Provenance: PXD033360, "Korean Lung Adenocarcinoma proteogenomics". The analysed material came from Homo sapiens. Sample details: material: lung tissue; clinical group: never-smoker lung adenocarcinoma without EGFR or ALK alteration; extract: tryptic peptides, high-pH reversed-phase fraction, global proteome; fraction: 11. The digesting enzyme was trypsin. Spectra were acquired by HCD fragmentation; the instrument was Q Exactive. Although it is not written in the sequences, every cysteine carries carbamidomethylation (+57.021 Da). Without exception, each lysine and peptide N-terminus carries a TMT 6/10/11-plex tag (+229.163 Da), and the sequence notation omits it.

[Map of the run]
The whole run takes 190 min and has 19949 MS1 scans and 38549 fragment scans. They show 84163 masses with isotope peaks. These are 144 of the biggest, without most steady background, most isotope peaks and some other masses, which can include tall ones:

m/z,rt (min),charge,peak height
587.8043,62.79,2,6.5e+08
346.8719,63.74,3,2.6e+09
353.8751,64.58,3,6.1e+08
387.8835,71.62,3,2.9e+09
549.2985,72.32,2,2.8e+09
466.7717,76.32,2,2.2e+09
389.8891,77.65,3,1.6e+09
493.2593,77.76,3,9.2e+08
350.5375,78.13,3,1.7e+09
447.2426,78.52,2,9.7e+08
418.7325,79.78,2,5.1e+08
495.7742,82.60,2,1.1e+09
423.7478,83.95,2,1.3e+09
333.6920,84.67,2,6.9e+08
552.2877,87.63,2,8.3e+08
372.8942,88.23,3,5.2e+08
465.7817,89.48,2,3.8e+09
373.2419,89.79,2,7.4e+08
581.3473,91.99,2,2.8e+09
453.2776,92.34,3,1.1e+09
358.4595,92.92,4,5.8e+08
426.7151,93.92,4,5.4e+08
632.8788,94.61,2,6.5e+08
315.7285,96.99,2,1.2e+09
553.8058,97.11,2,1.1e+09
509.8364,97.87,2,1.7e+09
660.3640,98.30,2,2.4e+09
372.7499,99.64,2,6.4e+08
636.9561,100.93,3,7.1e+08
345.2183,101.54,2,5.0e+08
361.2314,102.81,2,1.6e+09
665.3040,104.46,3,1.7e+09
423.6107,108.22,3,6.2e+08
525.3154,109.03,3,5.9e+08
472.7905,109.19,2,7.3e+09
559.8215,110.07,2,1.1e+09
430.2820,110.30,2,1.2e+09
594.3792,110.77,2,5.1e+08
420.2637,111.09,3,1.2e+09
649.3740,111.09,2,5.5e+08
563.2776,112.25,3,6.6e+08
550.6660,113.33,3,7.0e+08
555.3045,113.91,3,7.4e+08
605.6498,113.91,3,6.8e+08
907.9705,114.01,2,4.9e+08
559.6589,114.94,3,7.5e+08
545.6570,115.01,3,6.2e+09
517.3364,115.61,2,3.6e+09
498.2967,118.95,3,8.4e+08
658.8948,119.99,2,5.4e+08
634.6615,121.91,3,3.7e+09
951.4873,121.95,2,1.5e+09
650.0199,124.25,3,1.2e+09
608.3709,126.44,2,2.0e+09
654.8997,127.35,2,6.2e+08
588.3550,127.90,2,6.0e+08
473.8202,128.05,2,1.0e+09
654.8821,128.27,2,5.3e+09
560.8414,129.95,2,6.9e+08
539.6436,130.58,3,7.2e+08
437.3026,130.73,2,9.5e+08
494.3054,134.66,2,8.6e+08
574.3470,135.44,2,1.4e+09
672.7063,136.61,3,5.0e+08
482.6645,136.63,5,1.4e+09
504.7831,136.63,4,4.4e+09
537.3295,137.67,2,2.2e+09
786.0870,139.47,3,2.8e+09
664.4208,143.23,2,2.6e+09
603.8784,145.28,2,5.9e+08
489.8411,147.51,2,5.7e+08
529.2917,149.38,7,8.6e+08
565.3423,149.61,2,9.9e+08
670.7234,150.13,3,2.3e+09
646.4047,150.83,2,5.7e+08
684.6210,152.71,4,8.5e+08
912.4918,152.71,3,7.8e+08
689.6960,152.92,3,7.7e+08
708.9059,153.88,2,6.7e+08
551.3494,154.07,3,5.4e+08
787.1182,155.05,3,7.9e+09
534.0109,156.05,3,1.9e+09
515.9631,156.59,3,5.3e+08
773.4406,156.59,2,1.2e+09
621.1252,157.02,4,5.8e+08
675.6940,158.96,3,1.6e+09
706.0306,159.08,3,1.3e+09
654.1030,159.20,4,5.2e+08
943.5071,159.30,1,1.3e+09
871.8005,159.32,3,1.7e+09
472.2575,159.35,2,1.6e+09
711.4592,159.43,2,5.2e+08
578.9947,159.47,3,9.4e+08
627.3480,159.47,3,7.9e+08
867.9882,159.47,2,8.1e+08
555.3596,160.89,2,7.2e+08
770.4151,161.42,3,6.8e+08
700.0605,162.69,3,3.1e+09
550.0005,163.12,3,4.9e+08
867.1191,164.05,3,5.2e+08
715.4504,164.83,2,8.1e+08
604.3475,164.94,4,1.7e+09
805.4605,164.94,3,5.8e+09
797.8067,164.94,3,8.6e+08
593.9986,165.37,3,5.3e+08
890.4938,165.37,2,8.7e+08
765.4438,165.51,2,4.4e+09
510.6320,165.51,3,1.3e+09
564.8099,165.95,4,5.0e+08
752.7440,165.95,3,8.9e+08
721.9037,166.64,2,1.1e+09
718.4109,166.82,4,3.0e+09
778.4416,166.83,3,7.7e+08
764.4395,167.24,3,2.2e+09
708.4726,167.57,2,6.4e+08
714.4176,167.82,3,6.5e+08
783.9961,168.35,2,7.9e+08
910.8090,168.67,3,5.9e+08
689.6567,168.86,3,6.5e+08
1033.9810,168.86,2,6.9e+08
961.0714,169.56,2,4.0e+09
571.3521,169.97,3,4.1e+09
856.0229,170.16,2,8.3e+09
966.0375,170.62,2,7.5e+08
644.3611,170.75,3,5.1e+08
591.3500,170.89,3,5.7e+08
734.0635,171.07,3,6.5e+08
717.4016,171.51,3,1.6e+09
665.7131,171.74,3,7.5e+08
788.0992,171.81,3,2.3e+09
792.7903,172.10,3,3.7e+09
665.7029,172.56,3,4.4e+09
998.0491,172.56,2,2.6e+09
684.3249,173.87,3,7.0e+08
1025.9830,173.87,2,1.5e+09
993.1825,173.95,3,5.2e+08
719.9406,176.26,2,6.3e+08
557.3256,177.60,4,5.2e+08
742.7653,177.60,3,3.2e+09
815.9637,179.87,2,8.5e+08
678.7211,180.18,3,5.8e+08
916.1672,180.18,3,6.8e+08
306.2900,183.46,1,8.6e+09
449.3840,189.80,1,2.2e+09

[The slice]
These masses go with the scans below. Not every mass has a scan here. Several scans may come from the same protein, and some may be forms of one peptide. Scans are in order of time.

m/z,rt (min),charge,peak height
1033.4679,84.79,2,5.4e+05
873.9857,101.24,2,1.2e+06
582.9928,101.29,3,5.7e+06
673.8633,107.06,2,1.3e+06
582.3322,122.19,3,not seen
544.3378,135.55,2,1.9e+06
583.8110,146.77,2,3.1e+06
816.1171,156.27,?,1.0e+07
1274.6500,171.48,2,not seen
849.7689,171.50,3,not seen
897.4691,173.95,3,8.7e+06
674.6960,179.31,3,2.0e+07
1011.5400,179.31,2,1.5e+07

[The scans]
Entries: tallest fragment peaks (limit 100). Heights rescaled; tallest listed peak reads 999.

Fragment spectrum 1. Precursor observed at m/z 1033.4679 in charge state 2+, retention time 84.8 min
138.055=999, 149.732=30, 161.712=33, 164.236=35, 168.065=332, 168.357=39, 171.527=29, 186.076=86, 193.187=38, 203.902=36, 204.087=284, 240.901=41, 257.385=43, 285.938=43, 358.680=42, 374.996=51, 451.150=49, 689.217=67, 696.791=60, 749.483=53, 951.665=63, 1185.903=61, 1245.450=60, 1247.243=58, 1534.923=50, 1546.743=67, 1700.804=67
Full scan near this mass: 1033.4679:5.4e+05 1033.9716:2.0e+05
Assignments: none made
Sequence: unknown

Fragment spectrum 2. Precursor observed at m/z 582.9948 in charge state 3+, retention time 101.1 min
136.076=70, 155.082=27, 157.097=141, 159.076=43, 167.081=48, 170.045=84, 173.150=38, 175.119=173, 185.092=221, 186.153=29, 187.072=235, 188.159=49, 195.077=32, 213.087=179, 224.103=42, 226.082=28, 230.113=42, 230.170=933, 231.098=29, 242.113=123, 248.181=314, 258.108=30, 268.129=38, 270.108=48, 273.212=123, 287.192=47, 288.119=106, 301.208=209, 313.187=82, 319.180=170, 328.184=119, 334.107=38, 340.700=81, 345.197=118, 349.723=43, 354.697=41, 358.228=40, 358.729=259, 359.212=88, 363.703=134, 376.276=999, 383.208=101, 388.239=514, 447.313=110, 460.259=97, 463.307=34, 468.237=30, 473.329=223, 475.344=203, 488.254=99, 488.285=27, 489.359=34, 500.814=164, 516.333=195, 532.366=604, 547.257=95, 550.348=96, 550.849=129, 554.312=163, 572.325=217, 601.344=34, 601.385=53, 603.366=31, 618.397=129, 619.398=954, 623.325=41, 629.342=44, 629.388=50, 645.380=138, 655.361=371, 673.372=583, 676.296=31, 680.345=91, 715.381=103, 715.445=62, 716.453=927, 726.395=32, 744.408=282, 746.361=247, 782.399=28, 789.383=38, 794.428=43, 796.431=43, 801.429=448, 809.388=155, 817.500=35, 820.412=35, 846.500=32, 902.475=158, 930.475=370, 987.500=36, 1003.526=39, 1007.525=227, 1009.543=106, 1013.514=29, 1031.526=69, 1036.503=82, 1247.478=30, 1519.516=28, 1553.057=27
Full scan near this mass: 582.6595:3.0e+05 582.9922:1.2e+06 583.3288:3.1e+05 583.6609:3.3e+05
Assignments: 376.276: y1 +K; 475.344: y2 +V; 532.366: y3 +G; 619.398: y4 +S; 716.453: y5 +P; 358.729: y5^2+; 817.500: y6 +T; 301.208: b1 +A; 388.239: b2 +S; 572.325: b4 +PS; 673.372: b5 +T; 744.408: b6 +A; 801.429: b7 +G; 930.475: b8 +E; 1031.526: b9 +T; 601.385: y4-H2O; 349.723: y5-H2O^2+; 623.325: y11-NH3^2+; 554.312: b4-H2O; 655.361: b5-H2O; 726.395: b6-H2O; 1013.514: b9-H2O; 273.212: a1; 645.380: a5; 902.475: a8; 1003.526: a9; 157.097: int. GV; 159.076: int. GE-CO; 167.081: int. SP-H2O; 185.092: int. SP; 187.072: int. GE; 213.087: int. ET-H2O; 224.103: int. PSG-H2O; 230.113: int. TAG; 231.098: int. ET; 242.113: int. PSG; 258.108: int. AGE; 270.108: int. GET-H2O; 288.119: int. GET; 230.170: whole tag
Sequence: ASPSTAGETPSGVK
Assignment confidence: near certain
From: Translation initiation factor eIF2B subunit delta (EIF2B4, Q9UI10)

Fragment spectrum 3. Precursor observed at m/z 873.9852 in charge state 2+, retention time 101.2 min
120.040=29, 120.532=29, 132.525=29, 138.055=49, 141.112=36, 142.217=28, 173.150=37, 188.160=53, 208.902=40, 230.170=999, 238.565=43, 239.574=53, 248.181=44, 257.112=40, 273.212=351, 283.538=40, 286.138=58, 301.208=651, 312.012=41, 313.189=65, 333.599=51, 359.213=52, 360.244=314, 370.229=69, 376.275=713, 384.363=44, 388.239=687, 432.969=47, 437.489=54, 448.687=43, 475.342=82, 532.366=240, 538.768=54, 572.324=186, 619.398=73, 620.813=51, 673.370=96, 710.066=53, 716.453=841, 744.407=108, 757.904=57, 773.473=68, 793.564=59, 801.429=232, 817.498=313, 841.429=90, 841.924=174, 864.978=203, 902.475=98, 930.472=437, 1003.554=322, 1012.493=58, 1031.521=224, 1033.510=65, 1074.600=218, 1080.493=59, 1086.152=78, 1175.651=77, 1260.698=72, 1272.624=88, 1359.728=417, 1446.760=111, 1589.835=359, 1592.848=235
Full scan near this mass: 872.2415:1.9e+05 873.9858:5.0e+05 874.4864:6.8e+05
Same neutral mass as scan 2, in a different charge state and at about the same time. Shared peaks include that scan's b8, b9, y1, y2, y3, y4, y5 and y6.
Assignments: 376.275: y1 +K; 475.342: y2 +V; 532.366: y3 +G; 619.398: y4 +S; 716.453: y5 +P; 817.498: y6 +T; 1003.554: y8 +GE; 1074.600: y9 +A; 1175.651: y10 +T; 1359.728: y12 +PS; 1446.760: y13 +S; 301.208: b1 +A; 388.239: b2 +S; 572.324: b4 +PS; 673.370: b5 +T; 744.407: b6 +A; 801.429: b7 +G; 930.472: b8 +E; 1031.521: b9 +T; 1272.624: b12 +PSG; 370.229: b2-H2O; 273.212: a1; 360.244: a2; 902.475: a8; 864.978: prec-H2O^2+; 286.138: int. PST; 230.170: whole tag
Sequence: ASPSTAGETPSGVK
Assignment confidence: near certain
From: Translation initiation factor eIF2B subunit delta (EIF2B4, Q9UI10)

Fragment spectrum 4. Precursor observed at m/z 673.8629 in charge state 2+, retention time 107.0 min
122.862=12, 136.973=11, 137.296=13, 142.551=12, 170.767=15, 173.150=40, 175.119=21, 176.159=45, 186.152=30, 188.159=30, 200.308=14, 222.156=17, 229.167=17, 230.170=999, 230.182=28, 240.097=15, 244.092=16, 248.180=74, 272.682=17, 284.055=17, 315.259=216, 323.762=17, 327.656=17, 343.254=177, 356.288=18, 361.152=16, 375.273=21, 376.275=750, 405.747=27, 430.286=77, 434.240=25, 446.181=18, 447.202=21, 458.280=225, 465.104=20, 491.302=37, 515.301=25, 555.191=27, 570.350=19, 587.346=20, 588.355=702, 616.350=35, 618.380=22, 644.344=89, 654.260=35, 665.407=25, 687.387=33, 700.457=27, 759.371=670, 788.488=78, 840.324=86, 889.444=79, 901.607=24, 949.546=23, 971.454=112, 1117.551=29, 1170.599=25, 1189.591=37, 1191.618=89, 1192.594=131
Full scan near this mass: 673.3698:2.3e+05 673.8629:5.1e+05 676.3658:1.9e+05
Assignments: 376.275: y1 +K; 491.302: y2 +D; 588.355: y3 +P; 889.444: y6 +GED; 343.254: b1 +I; 458.280: b2 +D; 515.301: b3 +G; 644.344: b4 +E; 759.371: b5 +D; 971.454: b7 +PD; 315.259: a1; 430.286: a2; 616.350: a4; 230.170: whole tag
Sequence: IDGEDPDK
Assignment confidence: near certain
From: Stonin-1 (STON1, Q9Y6Q2)

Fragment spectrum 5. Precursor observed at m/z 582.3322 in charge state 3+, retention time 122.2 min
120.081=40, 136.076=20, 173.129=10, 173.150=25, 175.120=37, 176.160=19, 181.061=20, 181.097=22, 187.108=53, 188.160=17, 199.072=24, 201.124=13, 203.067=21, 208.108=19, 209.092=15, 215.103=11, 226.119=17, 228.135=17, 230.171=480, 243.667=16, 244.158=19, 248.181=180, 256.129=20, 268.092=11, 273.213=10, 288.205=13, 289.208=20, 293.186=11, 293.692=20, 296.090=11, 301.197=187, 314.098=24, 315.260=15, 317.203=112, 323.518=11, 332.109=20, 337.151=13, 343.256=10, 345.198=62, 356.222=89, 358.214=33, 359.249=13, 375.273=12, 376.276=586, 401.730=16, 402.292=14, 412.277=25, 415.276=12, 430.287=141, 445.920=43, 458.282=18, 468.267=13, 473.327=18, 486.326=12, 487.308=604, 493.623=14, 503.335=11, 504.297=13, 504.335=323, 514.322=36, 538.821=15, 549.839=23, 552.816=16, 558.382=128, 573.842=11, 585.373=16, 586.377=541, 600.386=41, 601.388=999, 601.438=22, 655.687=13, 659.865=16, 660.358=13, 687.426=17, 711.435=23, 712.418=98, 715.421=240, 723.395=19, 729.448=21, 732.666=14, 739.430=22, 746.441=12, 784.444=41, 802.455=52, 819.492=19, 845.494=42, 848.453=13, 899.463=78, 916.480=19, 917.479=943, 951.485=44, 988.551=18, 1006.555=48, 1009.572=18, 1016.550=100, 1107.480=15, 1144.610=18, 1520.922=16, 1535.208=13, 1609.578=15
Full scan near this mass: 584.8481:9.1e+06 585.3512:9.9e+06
Assignments: 376.276: y1 +K; 504.335: y2 +Q; 601.388: y3 +P; 301.197: y3^2+; 729.448: y4 +Q; 317.203: b1 +S; 430.287: b2 +L; 487.308: b3 +G; 586.377: b4 +V; 715.421: b5 +E; 802.455: b6 +S; 917.479: b7 +D; 1016.550: b8 +V; 1144.610: b9 +Q; 359.249: y1-NH3; 486.326: y2-H2O; 244.158: y2-NH3^2+; 711.435: y4-H2O; 712.418: y4-NH3; 412.277: b2-H2O; 784.444: b6-H2O; 899.463: b7-H2O; 289.208: a1; 402.292: a2; 558.382: a4; 687.426: a5; 988.551: a8; 187.108: int. DV-CO; 203.067: int. SD; 215.103: int. DV; 226.119: int. QP; 228.135: int. VQ; 314.098: int. ESD-H2O; 332.109: int. ESD; 230.171: whole tag
Sequence: SLGVESDVQPQK
Assignment confidence: near certain
From: Stonin-1 (STON1, Q9Y6Q2)

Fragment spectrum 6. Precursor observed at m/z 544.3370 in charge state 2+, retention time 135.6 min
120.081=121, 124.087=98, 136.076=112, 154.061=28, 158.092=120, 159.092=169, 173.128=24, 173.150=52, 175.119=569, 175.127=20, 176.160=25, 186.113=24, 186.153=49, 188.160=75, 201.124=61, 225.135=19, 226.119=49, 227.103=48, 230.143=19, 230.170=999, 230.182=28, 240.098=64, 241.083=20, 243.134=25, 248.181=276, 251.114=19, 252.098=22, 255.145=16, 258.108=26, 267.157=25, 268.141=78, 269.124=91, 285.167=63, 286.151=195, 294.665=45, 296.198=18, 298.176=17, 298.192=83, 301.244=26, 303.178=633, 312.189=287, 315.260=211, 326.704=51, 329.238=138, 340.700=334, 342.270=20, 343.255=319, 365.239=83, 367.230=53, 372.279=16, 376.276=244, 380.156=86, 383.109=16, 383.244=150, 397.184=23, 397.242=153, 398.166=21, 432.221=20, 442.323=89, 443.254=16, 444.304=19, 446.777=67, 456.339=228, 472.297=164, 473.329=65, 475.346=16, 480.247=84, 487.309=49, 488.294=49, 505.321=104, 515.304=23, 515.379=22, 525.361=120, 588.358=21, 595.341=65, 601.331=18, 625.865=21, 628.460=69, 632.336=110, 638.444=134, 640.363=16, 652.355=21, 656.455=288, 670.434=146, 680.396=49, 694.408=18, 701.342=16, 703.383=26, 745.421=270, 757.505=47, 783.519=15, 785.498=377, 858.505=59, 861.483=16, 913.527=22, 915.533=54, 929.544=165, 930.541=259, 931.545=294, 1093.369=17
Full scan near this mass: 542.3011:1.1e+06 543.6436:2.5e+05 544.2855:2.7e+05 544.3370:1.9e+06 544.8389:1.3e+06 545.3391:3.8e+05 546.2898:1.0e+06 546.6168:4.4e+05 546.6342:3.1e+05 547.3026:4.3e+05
Assignments: 175.119: y1 +R; 303.178: y2 +Q; 432.221: y3 +E; 632.336: y5 +SL; 745.421: y6 +L; 343.255: b1 +I; 456.339: b2 +L; 656.455: b4 +SL; 785.498: b5 +E; 158.092: y1-NH3; 285.167: y2-H2O; 286.151: y2-NH3; 525.361: b3-H2O; 638.444: b4-H2O; 315.260: a1; 515.379: a3; 628.460: a4; 757.505: a5; 230.170: whole tag
Sequence: ILSLEQR
Assignment confidence: long shot
From: TNF receptor-associated factor 1 (TRAF1, Q13077), if the peptide is right

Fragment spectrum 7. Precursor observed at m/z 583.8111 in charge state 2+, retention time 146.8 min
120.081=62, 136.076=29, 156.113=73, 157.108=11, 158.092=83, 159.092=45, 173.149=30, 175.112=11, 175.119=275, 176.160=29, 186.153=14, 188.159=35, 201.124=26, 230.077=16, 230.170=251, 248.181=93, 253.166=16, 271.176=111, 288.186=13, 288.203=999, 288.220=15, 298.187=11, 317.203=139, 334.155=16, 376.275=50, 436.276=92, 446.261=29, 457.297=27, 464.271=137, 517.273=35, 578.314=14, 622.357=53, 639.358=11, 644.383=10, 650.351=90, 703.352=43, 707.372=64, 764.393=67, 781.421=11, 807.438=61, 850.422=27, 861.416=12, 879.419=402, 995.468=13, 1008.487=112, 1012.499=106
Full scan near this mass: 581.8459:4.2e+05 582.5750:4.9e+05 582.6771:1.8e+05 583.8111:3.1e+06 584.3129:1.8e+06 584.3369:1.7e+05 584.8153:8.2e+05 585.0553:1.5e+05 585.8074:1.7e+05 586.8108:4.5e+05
Assignments: 175.119: y1 +R; 288.203: y2 +L; 517.273: y5 +GGD; 703.352: y6 +W; 850.422: y7 +F; 317.203: b1 +S; 464.271: b2 +F; 650.351: b3 +W; 707.372: b4 +G; 764.393: b5 +G; 879.419: b6 +D; 157.108: y1-H2O; 158.092: y1-NH3; 271.176: y2-NH3; 446.261: b2-H2O; 861.416: b6-H2O; 436.276: a2; 622.357: a3; 230.077: int. GGD; 334.155: int. FW; 120.081: imm. F; 159.092: imm. W; 230.170: whole tag
Sequence: SFWGGDLR
Assignment confidence: near certain
From: Dipeptidyl peptidase 2 (DPP7, Q9UHL4)

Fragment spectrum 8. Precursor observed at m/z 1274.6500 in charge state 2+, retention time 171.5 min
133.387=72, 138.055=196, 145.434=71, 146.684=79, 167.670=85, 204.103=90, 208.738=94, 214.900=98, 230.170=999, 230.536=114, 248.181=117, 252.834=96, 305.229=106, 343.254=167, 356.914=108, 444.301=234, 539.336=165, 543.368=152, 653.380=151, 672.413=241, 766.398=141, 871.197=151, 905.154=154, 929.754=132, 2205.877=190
Assignments: 539.336: y2 +YK; 653.380: y3 +N; 343.254: b1 +L; 444.301: b2 +T; 543.368: b3 +V; 672.413: b4 +E; 230.170: whole tag
Sequence: LTVEVDCNMFQNLTNYK at M+1
Assignment confidence: likely
Competing matches: LTVEVDCNMFQN[Deamidated]LTNYK (long shot); LTVEVDCN[Deamidated]MFQNLTNYK (long shot)
The extra dalton could be deamidation or an isotope peak.
From: Protein 4.2 (EPB42, P16452)

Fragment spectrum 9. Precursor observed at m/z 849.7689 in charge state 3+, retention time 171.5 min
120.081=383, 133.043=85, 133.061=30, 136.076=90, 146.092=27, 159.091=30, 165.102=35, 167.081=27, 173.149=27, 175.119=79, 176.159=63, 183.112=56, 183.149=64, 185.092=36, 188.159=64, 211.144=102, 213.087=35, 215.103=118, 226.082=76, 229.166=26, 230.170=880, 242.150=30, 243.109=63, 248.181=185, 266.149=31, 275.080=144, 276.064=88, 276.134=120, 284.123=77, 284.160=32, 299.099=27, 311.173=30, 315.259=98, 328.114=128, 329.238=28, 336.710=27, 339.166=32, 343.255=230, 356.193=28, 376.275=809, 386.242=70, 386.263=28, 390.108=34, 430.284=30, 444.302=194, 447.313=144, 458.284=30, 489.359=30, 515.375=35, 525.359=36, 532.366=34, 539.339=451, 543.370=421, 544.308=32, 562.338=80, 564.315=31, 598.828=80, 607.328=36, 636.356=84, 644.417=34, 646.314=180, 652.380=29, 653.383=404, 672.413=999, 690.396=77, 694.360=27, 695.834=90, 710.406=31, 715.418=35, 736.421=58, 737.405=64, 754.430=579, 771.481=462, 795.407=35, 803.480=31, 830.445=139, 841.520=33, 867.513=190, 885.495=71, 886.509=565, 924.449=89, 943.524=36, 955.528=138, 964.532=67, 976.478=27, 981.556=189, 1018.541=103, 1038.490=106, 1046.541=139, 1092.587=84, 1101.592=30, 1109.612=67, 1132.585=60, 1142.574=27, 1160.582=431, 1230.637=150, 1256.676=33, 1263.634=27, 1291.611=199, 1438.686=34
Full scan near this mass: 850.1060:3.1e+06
Assignments: 376.275: y1 +K; 539.339: y2 +Y; 653.383: y3 +N; 754.430: y4 +T; 867.513: y5 +L; 981.556: y6 +N; 1109.612: y7 +Q; 1256.676: y8 +F; 694.360: y9^2+ +M; 343.255: b1 +L; 444.302: b2 +T; 543.370: b3 +V; 672.413: b4 +E; 771.481: b5 +V; 886.509: b6 +D; 1046.541: b7 +C; 1160.582: b8 +N; 1291.611: b9 +M; 1438.686: b10 +F; 636.356: y3-NH3; 736.421: y4-H2O; 737.405: y4-NH3; 964.532: y6-NH3; 1092.587: y7-NH3; 525.359: b3-H2O; 1142.574: b8-H2O; 315.259: a1; 515.375: a3; 644.417: a4; 1018.541: a7; 1132.585: a8; 1263.634: a9; 215.103: int. VD; 243.109: int. QN; 275.080: int. CN; 276.064: int. DC; 276.134: int. FQ; 356.193: int. QNL; 390.108: int. DCN; 120.081: imm. F; 133.043: imm. C(cam); 136.076: imm. Y; 230.170: whole tag
Sequence: LTVEVDCNMFQNLTNYK
Assignment confidence: near certain
From: Protein 4.2 (EPB42, P16452)

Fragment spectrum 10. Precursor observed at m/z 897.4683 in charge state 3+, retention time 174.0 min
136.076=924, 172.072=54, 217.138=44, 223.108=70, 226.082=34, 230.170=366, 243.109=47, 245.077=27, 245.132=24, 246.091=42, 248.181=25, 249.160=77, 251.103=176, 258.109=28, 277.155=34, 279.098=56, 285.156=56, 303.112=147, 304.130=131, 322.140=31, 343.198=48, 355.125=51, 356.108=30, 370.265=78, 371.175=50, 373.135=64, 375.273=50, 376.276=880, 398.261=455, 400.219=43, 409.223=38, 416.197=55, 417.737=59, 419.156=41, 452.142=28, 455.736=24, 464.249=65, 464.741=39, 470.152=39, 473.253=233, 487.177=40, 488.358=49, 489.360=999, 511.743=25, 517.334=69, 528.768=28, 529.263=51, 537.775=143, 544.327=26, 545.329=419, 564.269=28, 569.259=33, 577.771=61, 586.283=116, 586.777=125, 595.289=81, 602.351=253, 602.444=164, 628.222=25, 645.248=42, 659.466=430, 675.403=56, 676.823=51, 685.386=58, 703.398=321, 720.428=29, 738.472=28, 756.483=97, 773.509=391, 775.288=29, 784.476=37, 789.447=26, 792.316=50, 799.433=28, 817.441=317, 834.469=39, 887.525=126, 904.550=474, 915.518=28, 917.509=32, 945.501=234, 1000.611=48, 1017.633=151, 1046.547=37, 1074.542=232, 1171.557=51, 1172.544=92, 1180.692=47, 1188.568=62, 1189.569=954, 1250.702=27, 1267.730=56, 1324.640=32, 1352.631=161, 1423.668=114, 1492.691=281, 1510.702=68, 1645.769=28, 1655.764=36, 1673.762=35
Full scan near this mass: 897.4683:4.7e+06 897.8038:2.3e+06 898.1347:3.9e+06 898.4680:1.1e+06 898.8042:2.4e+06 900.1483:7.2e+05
Assignments: 376.276: y1 +K; 489.360: y2 +I; 602.444: y3 +I; 659.466: y4 +G; 773.509: y5 +N; 904.550: y6 +M; 1017.633: y7 +I; 1180.692: y8 +Y; 1267.730: y9 +S; 398.261: b2 +PA; 545.329: b3 +F; 602.351: b4 +G; 703.398: b5 +T; 817.441: b6 +N; 945.501: b7 +Q; 1074.542: b8 +E; 1189.569: b9 +D; 1352.631: b10 +Y; 1423.668: b11 +A; 1510.702: b12 +S; 1673.762: b13 +Y; 756.483: y5-NH3; 887.525: y6-NH3; 1000.611: y7-NH3; 1250.702: y9-NH3; 685.386: b5-H2O; 799.433: b6-H2O; 1171.557: b9-H2O; 1172.544: b9-NH3; 1492.691: b12-H2O; 1655.764: b13-H2O; 370.265: a2; 517.334: a3; 675.403: a5; 789.447: a6; 917.509: a7; 1046.547: a8; 1324.640: a10; 1645.769: a13; 172.072: int. NG; 217.138: int. IM-CO; 223.108: int. SY-CO; 243.109: int. NQ; 245.077: int. ED; 245.132: int. IM; 246.091: int. MN; 249.160: int. YI-CO; 251.103: int. SY; 258.109: int. QE; 277.155: int. YI; 279.098: int. DY; 285.156: int. NGI; 303.112: int. MNG; 304.130: int. YAS-H2O; 322.140: int. YAS; 355.125: int. QED-H2O; 373.135: int. QED; 416.197: int. IMNG; 487.177: int. NQED; 136.076: imm. Y; 230.170: whole tag
Sequence: PAFGTNQEDYASYIMNGIIK
Assignment confidence: near certain
From: Vesicle-fusing ATPase (NSF, P46459)

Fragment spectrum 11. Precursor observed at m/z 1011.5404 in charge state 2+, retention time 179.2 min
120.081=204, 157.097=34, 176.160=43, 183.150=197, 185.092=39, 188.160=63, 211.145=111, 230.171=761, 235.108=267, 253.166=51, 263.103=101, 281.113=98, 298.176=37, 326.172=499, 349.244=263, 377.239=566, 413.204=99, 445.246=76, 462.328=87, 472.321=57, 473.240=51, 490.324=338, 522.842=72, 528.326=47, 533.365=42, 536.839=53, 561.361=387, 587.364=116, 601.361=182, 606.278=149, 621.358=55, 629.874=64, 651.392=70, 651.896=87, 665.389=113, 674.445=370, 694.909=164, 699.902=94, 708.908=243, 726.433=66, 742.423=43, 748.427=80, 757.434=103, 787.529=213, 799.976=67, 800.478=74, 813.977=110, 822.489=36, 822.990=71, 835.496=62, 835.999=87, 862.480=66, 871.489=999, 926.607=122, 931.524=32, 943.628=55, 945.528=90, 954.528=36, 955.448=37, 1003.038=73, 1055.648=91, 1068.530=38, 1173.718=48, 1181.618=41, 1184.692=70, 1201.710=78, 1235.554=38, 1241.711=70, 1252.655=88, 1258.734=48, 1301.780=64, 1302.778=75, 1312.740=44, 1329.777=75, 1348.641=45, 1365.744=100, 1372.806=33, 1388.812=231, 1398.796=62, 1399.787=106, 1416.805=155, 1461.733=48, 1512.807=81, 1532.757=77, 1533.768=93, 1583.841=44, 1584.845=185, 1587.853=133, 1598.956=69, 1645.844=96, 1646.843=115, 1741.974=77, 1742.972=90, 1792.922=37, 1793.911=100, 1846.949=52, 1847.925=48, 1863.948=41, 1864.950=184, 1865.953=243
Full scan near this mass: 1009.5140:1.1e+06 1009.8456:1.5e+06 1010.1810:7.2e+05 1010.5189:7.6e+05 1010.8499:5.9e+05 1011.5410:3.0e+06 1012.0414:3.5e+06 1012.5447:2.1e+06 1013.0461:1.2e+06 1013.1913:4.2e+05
Assignments: 281.113: y2 +FD; 606.278: y5 +PLD; 1235.554: y11; 1348.641: y12 +L; 1461.733: y13 +L; 1532.757: y14 +A; 1645.844: y15 +L; 377.239: b1 +F; 490.324: b2 +L; 561.361: b3 +A; 674.445: b4 +L; 787.529: b5 +L; 943.628: b6 +R; 1201.710: b8 +EE; 601.361: b8^2+; 1258.734: b9 +G; 629.874: b9^2+; 1329.777: b10 +A; 665.389: b10^2+; 1416.805: b11 +S; 708.908: b11^2+; 757.434: b12^2+ +P; 813.977: b13^2+ +L; 1741.974: b14 +D; 871.489: b14^2+; 263.103: y2-H2O; 926.607: b6-NH3; 1055.648: b7-NH3; 1184.692: b8-NH3; 1241.711: b9-NH3; 621.358: b9-NH3^2+; 1312.740: b10-NH3; 1398.796: b11-H2O; 1399.787: b11-NH3; 699.902: b11-H2O^2+; 748.427: b12-H2O^2+; 862.480: b14-H2O^2+; 349.244: a1; 462.328: a2; 533.365: a3; 1173.718: a8; 1301.780: a10; 1388.812: a11; 1003.038: prec-NH3^2+; 157.097: int. SP-CO; 183.150: int. PL-CO; 185.092: int. SP; 211.145: int. PL; 298.176: int. SPL; 326.172: int. PLD; 413.204: int. SPLD; 473.240: int. PLDF; 120.081: imm. F; 230.171: whole tag; 1302.778: a10 iso1; 1533.768: y14 iso1; 1646.843: y15 iso1; 1742.972: b14 iso1
Sequence: FLALLREEGASPLDFD
Assignment confidence: near certain
From: Vesicle-fusing ATPase (NSF, P46459)

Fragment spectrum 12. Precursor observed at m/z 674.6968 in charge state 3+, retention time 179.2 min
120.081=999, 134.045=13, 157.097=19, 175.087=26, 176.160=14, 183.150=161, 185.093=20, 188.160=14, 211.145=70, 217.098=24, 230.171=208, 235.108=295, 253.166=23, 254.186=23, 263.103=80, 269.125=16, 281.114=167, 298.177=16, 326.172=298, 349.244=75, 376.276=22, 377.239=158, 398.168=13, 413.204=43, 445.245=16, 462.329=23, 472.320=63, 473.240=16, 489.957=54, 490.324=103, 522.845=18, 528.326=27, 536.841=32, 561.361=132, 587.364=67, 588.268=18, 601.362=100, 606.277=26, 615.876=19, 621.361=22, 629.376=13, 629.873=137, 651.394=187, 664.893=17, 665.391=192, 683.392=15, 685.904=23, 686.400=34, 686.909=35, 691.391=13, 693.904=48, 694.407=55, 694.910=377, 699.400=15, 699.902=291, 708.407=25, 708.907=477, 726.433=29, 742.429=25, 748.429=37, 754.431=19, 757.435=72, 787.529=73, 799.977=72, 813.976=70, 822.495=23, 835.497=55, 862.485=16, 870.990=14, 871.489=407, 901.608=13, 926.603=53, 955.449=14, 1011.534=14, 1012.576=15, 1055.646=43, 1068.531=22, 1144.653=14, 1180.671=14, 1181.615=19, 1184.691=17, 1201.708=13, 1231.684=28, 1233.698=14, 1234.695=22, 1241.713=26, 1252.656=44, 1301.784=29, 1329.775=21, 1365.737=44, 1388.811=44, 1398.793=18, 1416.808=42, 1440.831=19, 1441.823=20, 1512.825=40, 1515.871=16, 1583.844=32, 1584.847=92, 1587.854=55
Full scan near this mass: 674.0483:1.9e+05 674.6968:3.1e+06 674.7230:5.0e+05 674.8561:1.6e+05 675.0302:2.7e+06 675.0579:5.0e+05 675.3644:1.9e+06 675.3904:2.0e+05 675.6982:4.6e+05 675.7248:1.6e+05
Same neutral mass as scan 11, in a different charge state and at about the same time. Shared peaks include scan 11's b10^2+, b11, b11^2+, b12^2+, b13^2+, b14^2+, y2 and y5.
Assignments: 134.045: y1 +D; 281.114: y2 +F; 606.277: y5 +PLD; 377.239: b1 +F; 490.324: b2 +L; 561.361: b3 +A; 787.529: b5 +LL; 472.320: b6^2+ +R; 536.841: b7^2+ +E; 1201.708: b8 +E; 601.362: b8^2+; 629.873: b9^2+ +G; 1329.775: b10 +A; 665.391: b10^2+; 1416.808: b11 +S; 708.907: b11^2+; 757.435: b12^2+ +P; 813.976: b13^2+ +L; 871.489: b14^2+ +D; 263.103: y2-H2O; 588.268: y5-H2O; 926.603: b6-NH3; 1055.646: b7-NH3; 528.326: b7-NH3^2+; 1184.691: b8-NH3; 1241.713: b9-NH3; 621.361: b9-NH3^2+; 1398.793: b11-H2O; 699.902: b11-H2O^2+; 748.429: b12-H2O^2+; 862.485: b14-H2O^2+; 349.244: a1; 462.329: a2; 1301.784: a10; 1388.811: a11; 157.097: int. SP-CO; 183.150: int. PL-CO; 185.093: int. SP; 211.145: int. PL; 298.177: int. SPL; 326.172: int. PLD; 413.204: int. SPLD; 473.240: int. PLDF; 120.081: imm. F; 230.171: whole tag
Sequence: FLALLREEGASPLDFD
Assignment confidence: near certain
From: Vesicle-fusing ATPase (NSF, P46459)

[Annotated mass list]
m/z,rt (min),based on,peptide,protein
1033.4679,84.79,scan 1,not assigned,-
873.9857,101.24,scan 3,ASPSTAGETPSGVK,EIF2B4
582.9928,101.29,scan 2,ASPSTAGETPSGVK,EIF2B4
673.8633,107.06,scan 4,IDGEDPDK,STON1
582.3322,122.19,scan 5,SLGVESDVQPQK,STON1
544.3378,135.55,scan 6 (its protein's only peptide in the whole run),ILSLEQR (only a guess),"TRAF1, if the peptide is right (rests on one peptide)"
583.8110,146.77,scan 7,SFWGGDLR,DPP7
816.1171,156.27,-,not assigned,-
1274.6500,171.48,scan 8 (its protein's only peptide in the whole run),LTVEVDCNMFQNLTNYK at M+1 (uncertain),EPB42 (rests on one peptide)
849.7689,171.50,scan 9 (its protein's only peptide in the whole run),LTVEVDCNMFQNLTNYK,EPB42 (rests on one peptide)
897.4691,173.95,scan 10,PAFGTNQEDYASYIMNGIIK,NSF
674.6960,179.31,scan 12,FLALLREEGASPLDFD,NSF
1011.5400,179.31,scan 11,FLALLREEGASPLDFD,NSF

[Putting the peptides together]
- Scans 4 and 5: 2 peptides of Stonin-1 (STON1, Q9Y6Q2). These scans cover residues 689-700 and 721-728 of its 735 residues.
- Scans 10, 11 and 12: 2 peptides of Vesicle-fusing ATPase (NSF, P46459). These scans cover residues 490-509 and 729-744 of its 744 residues.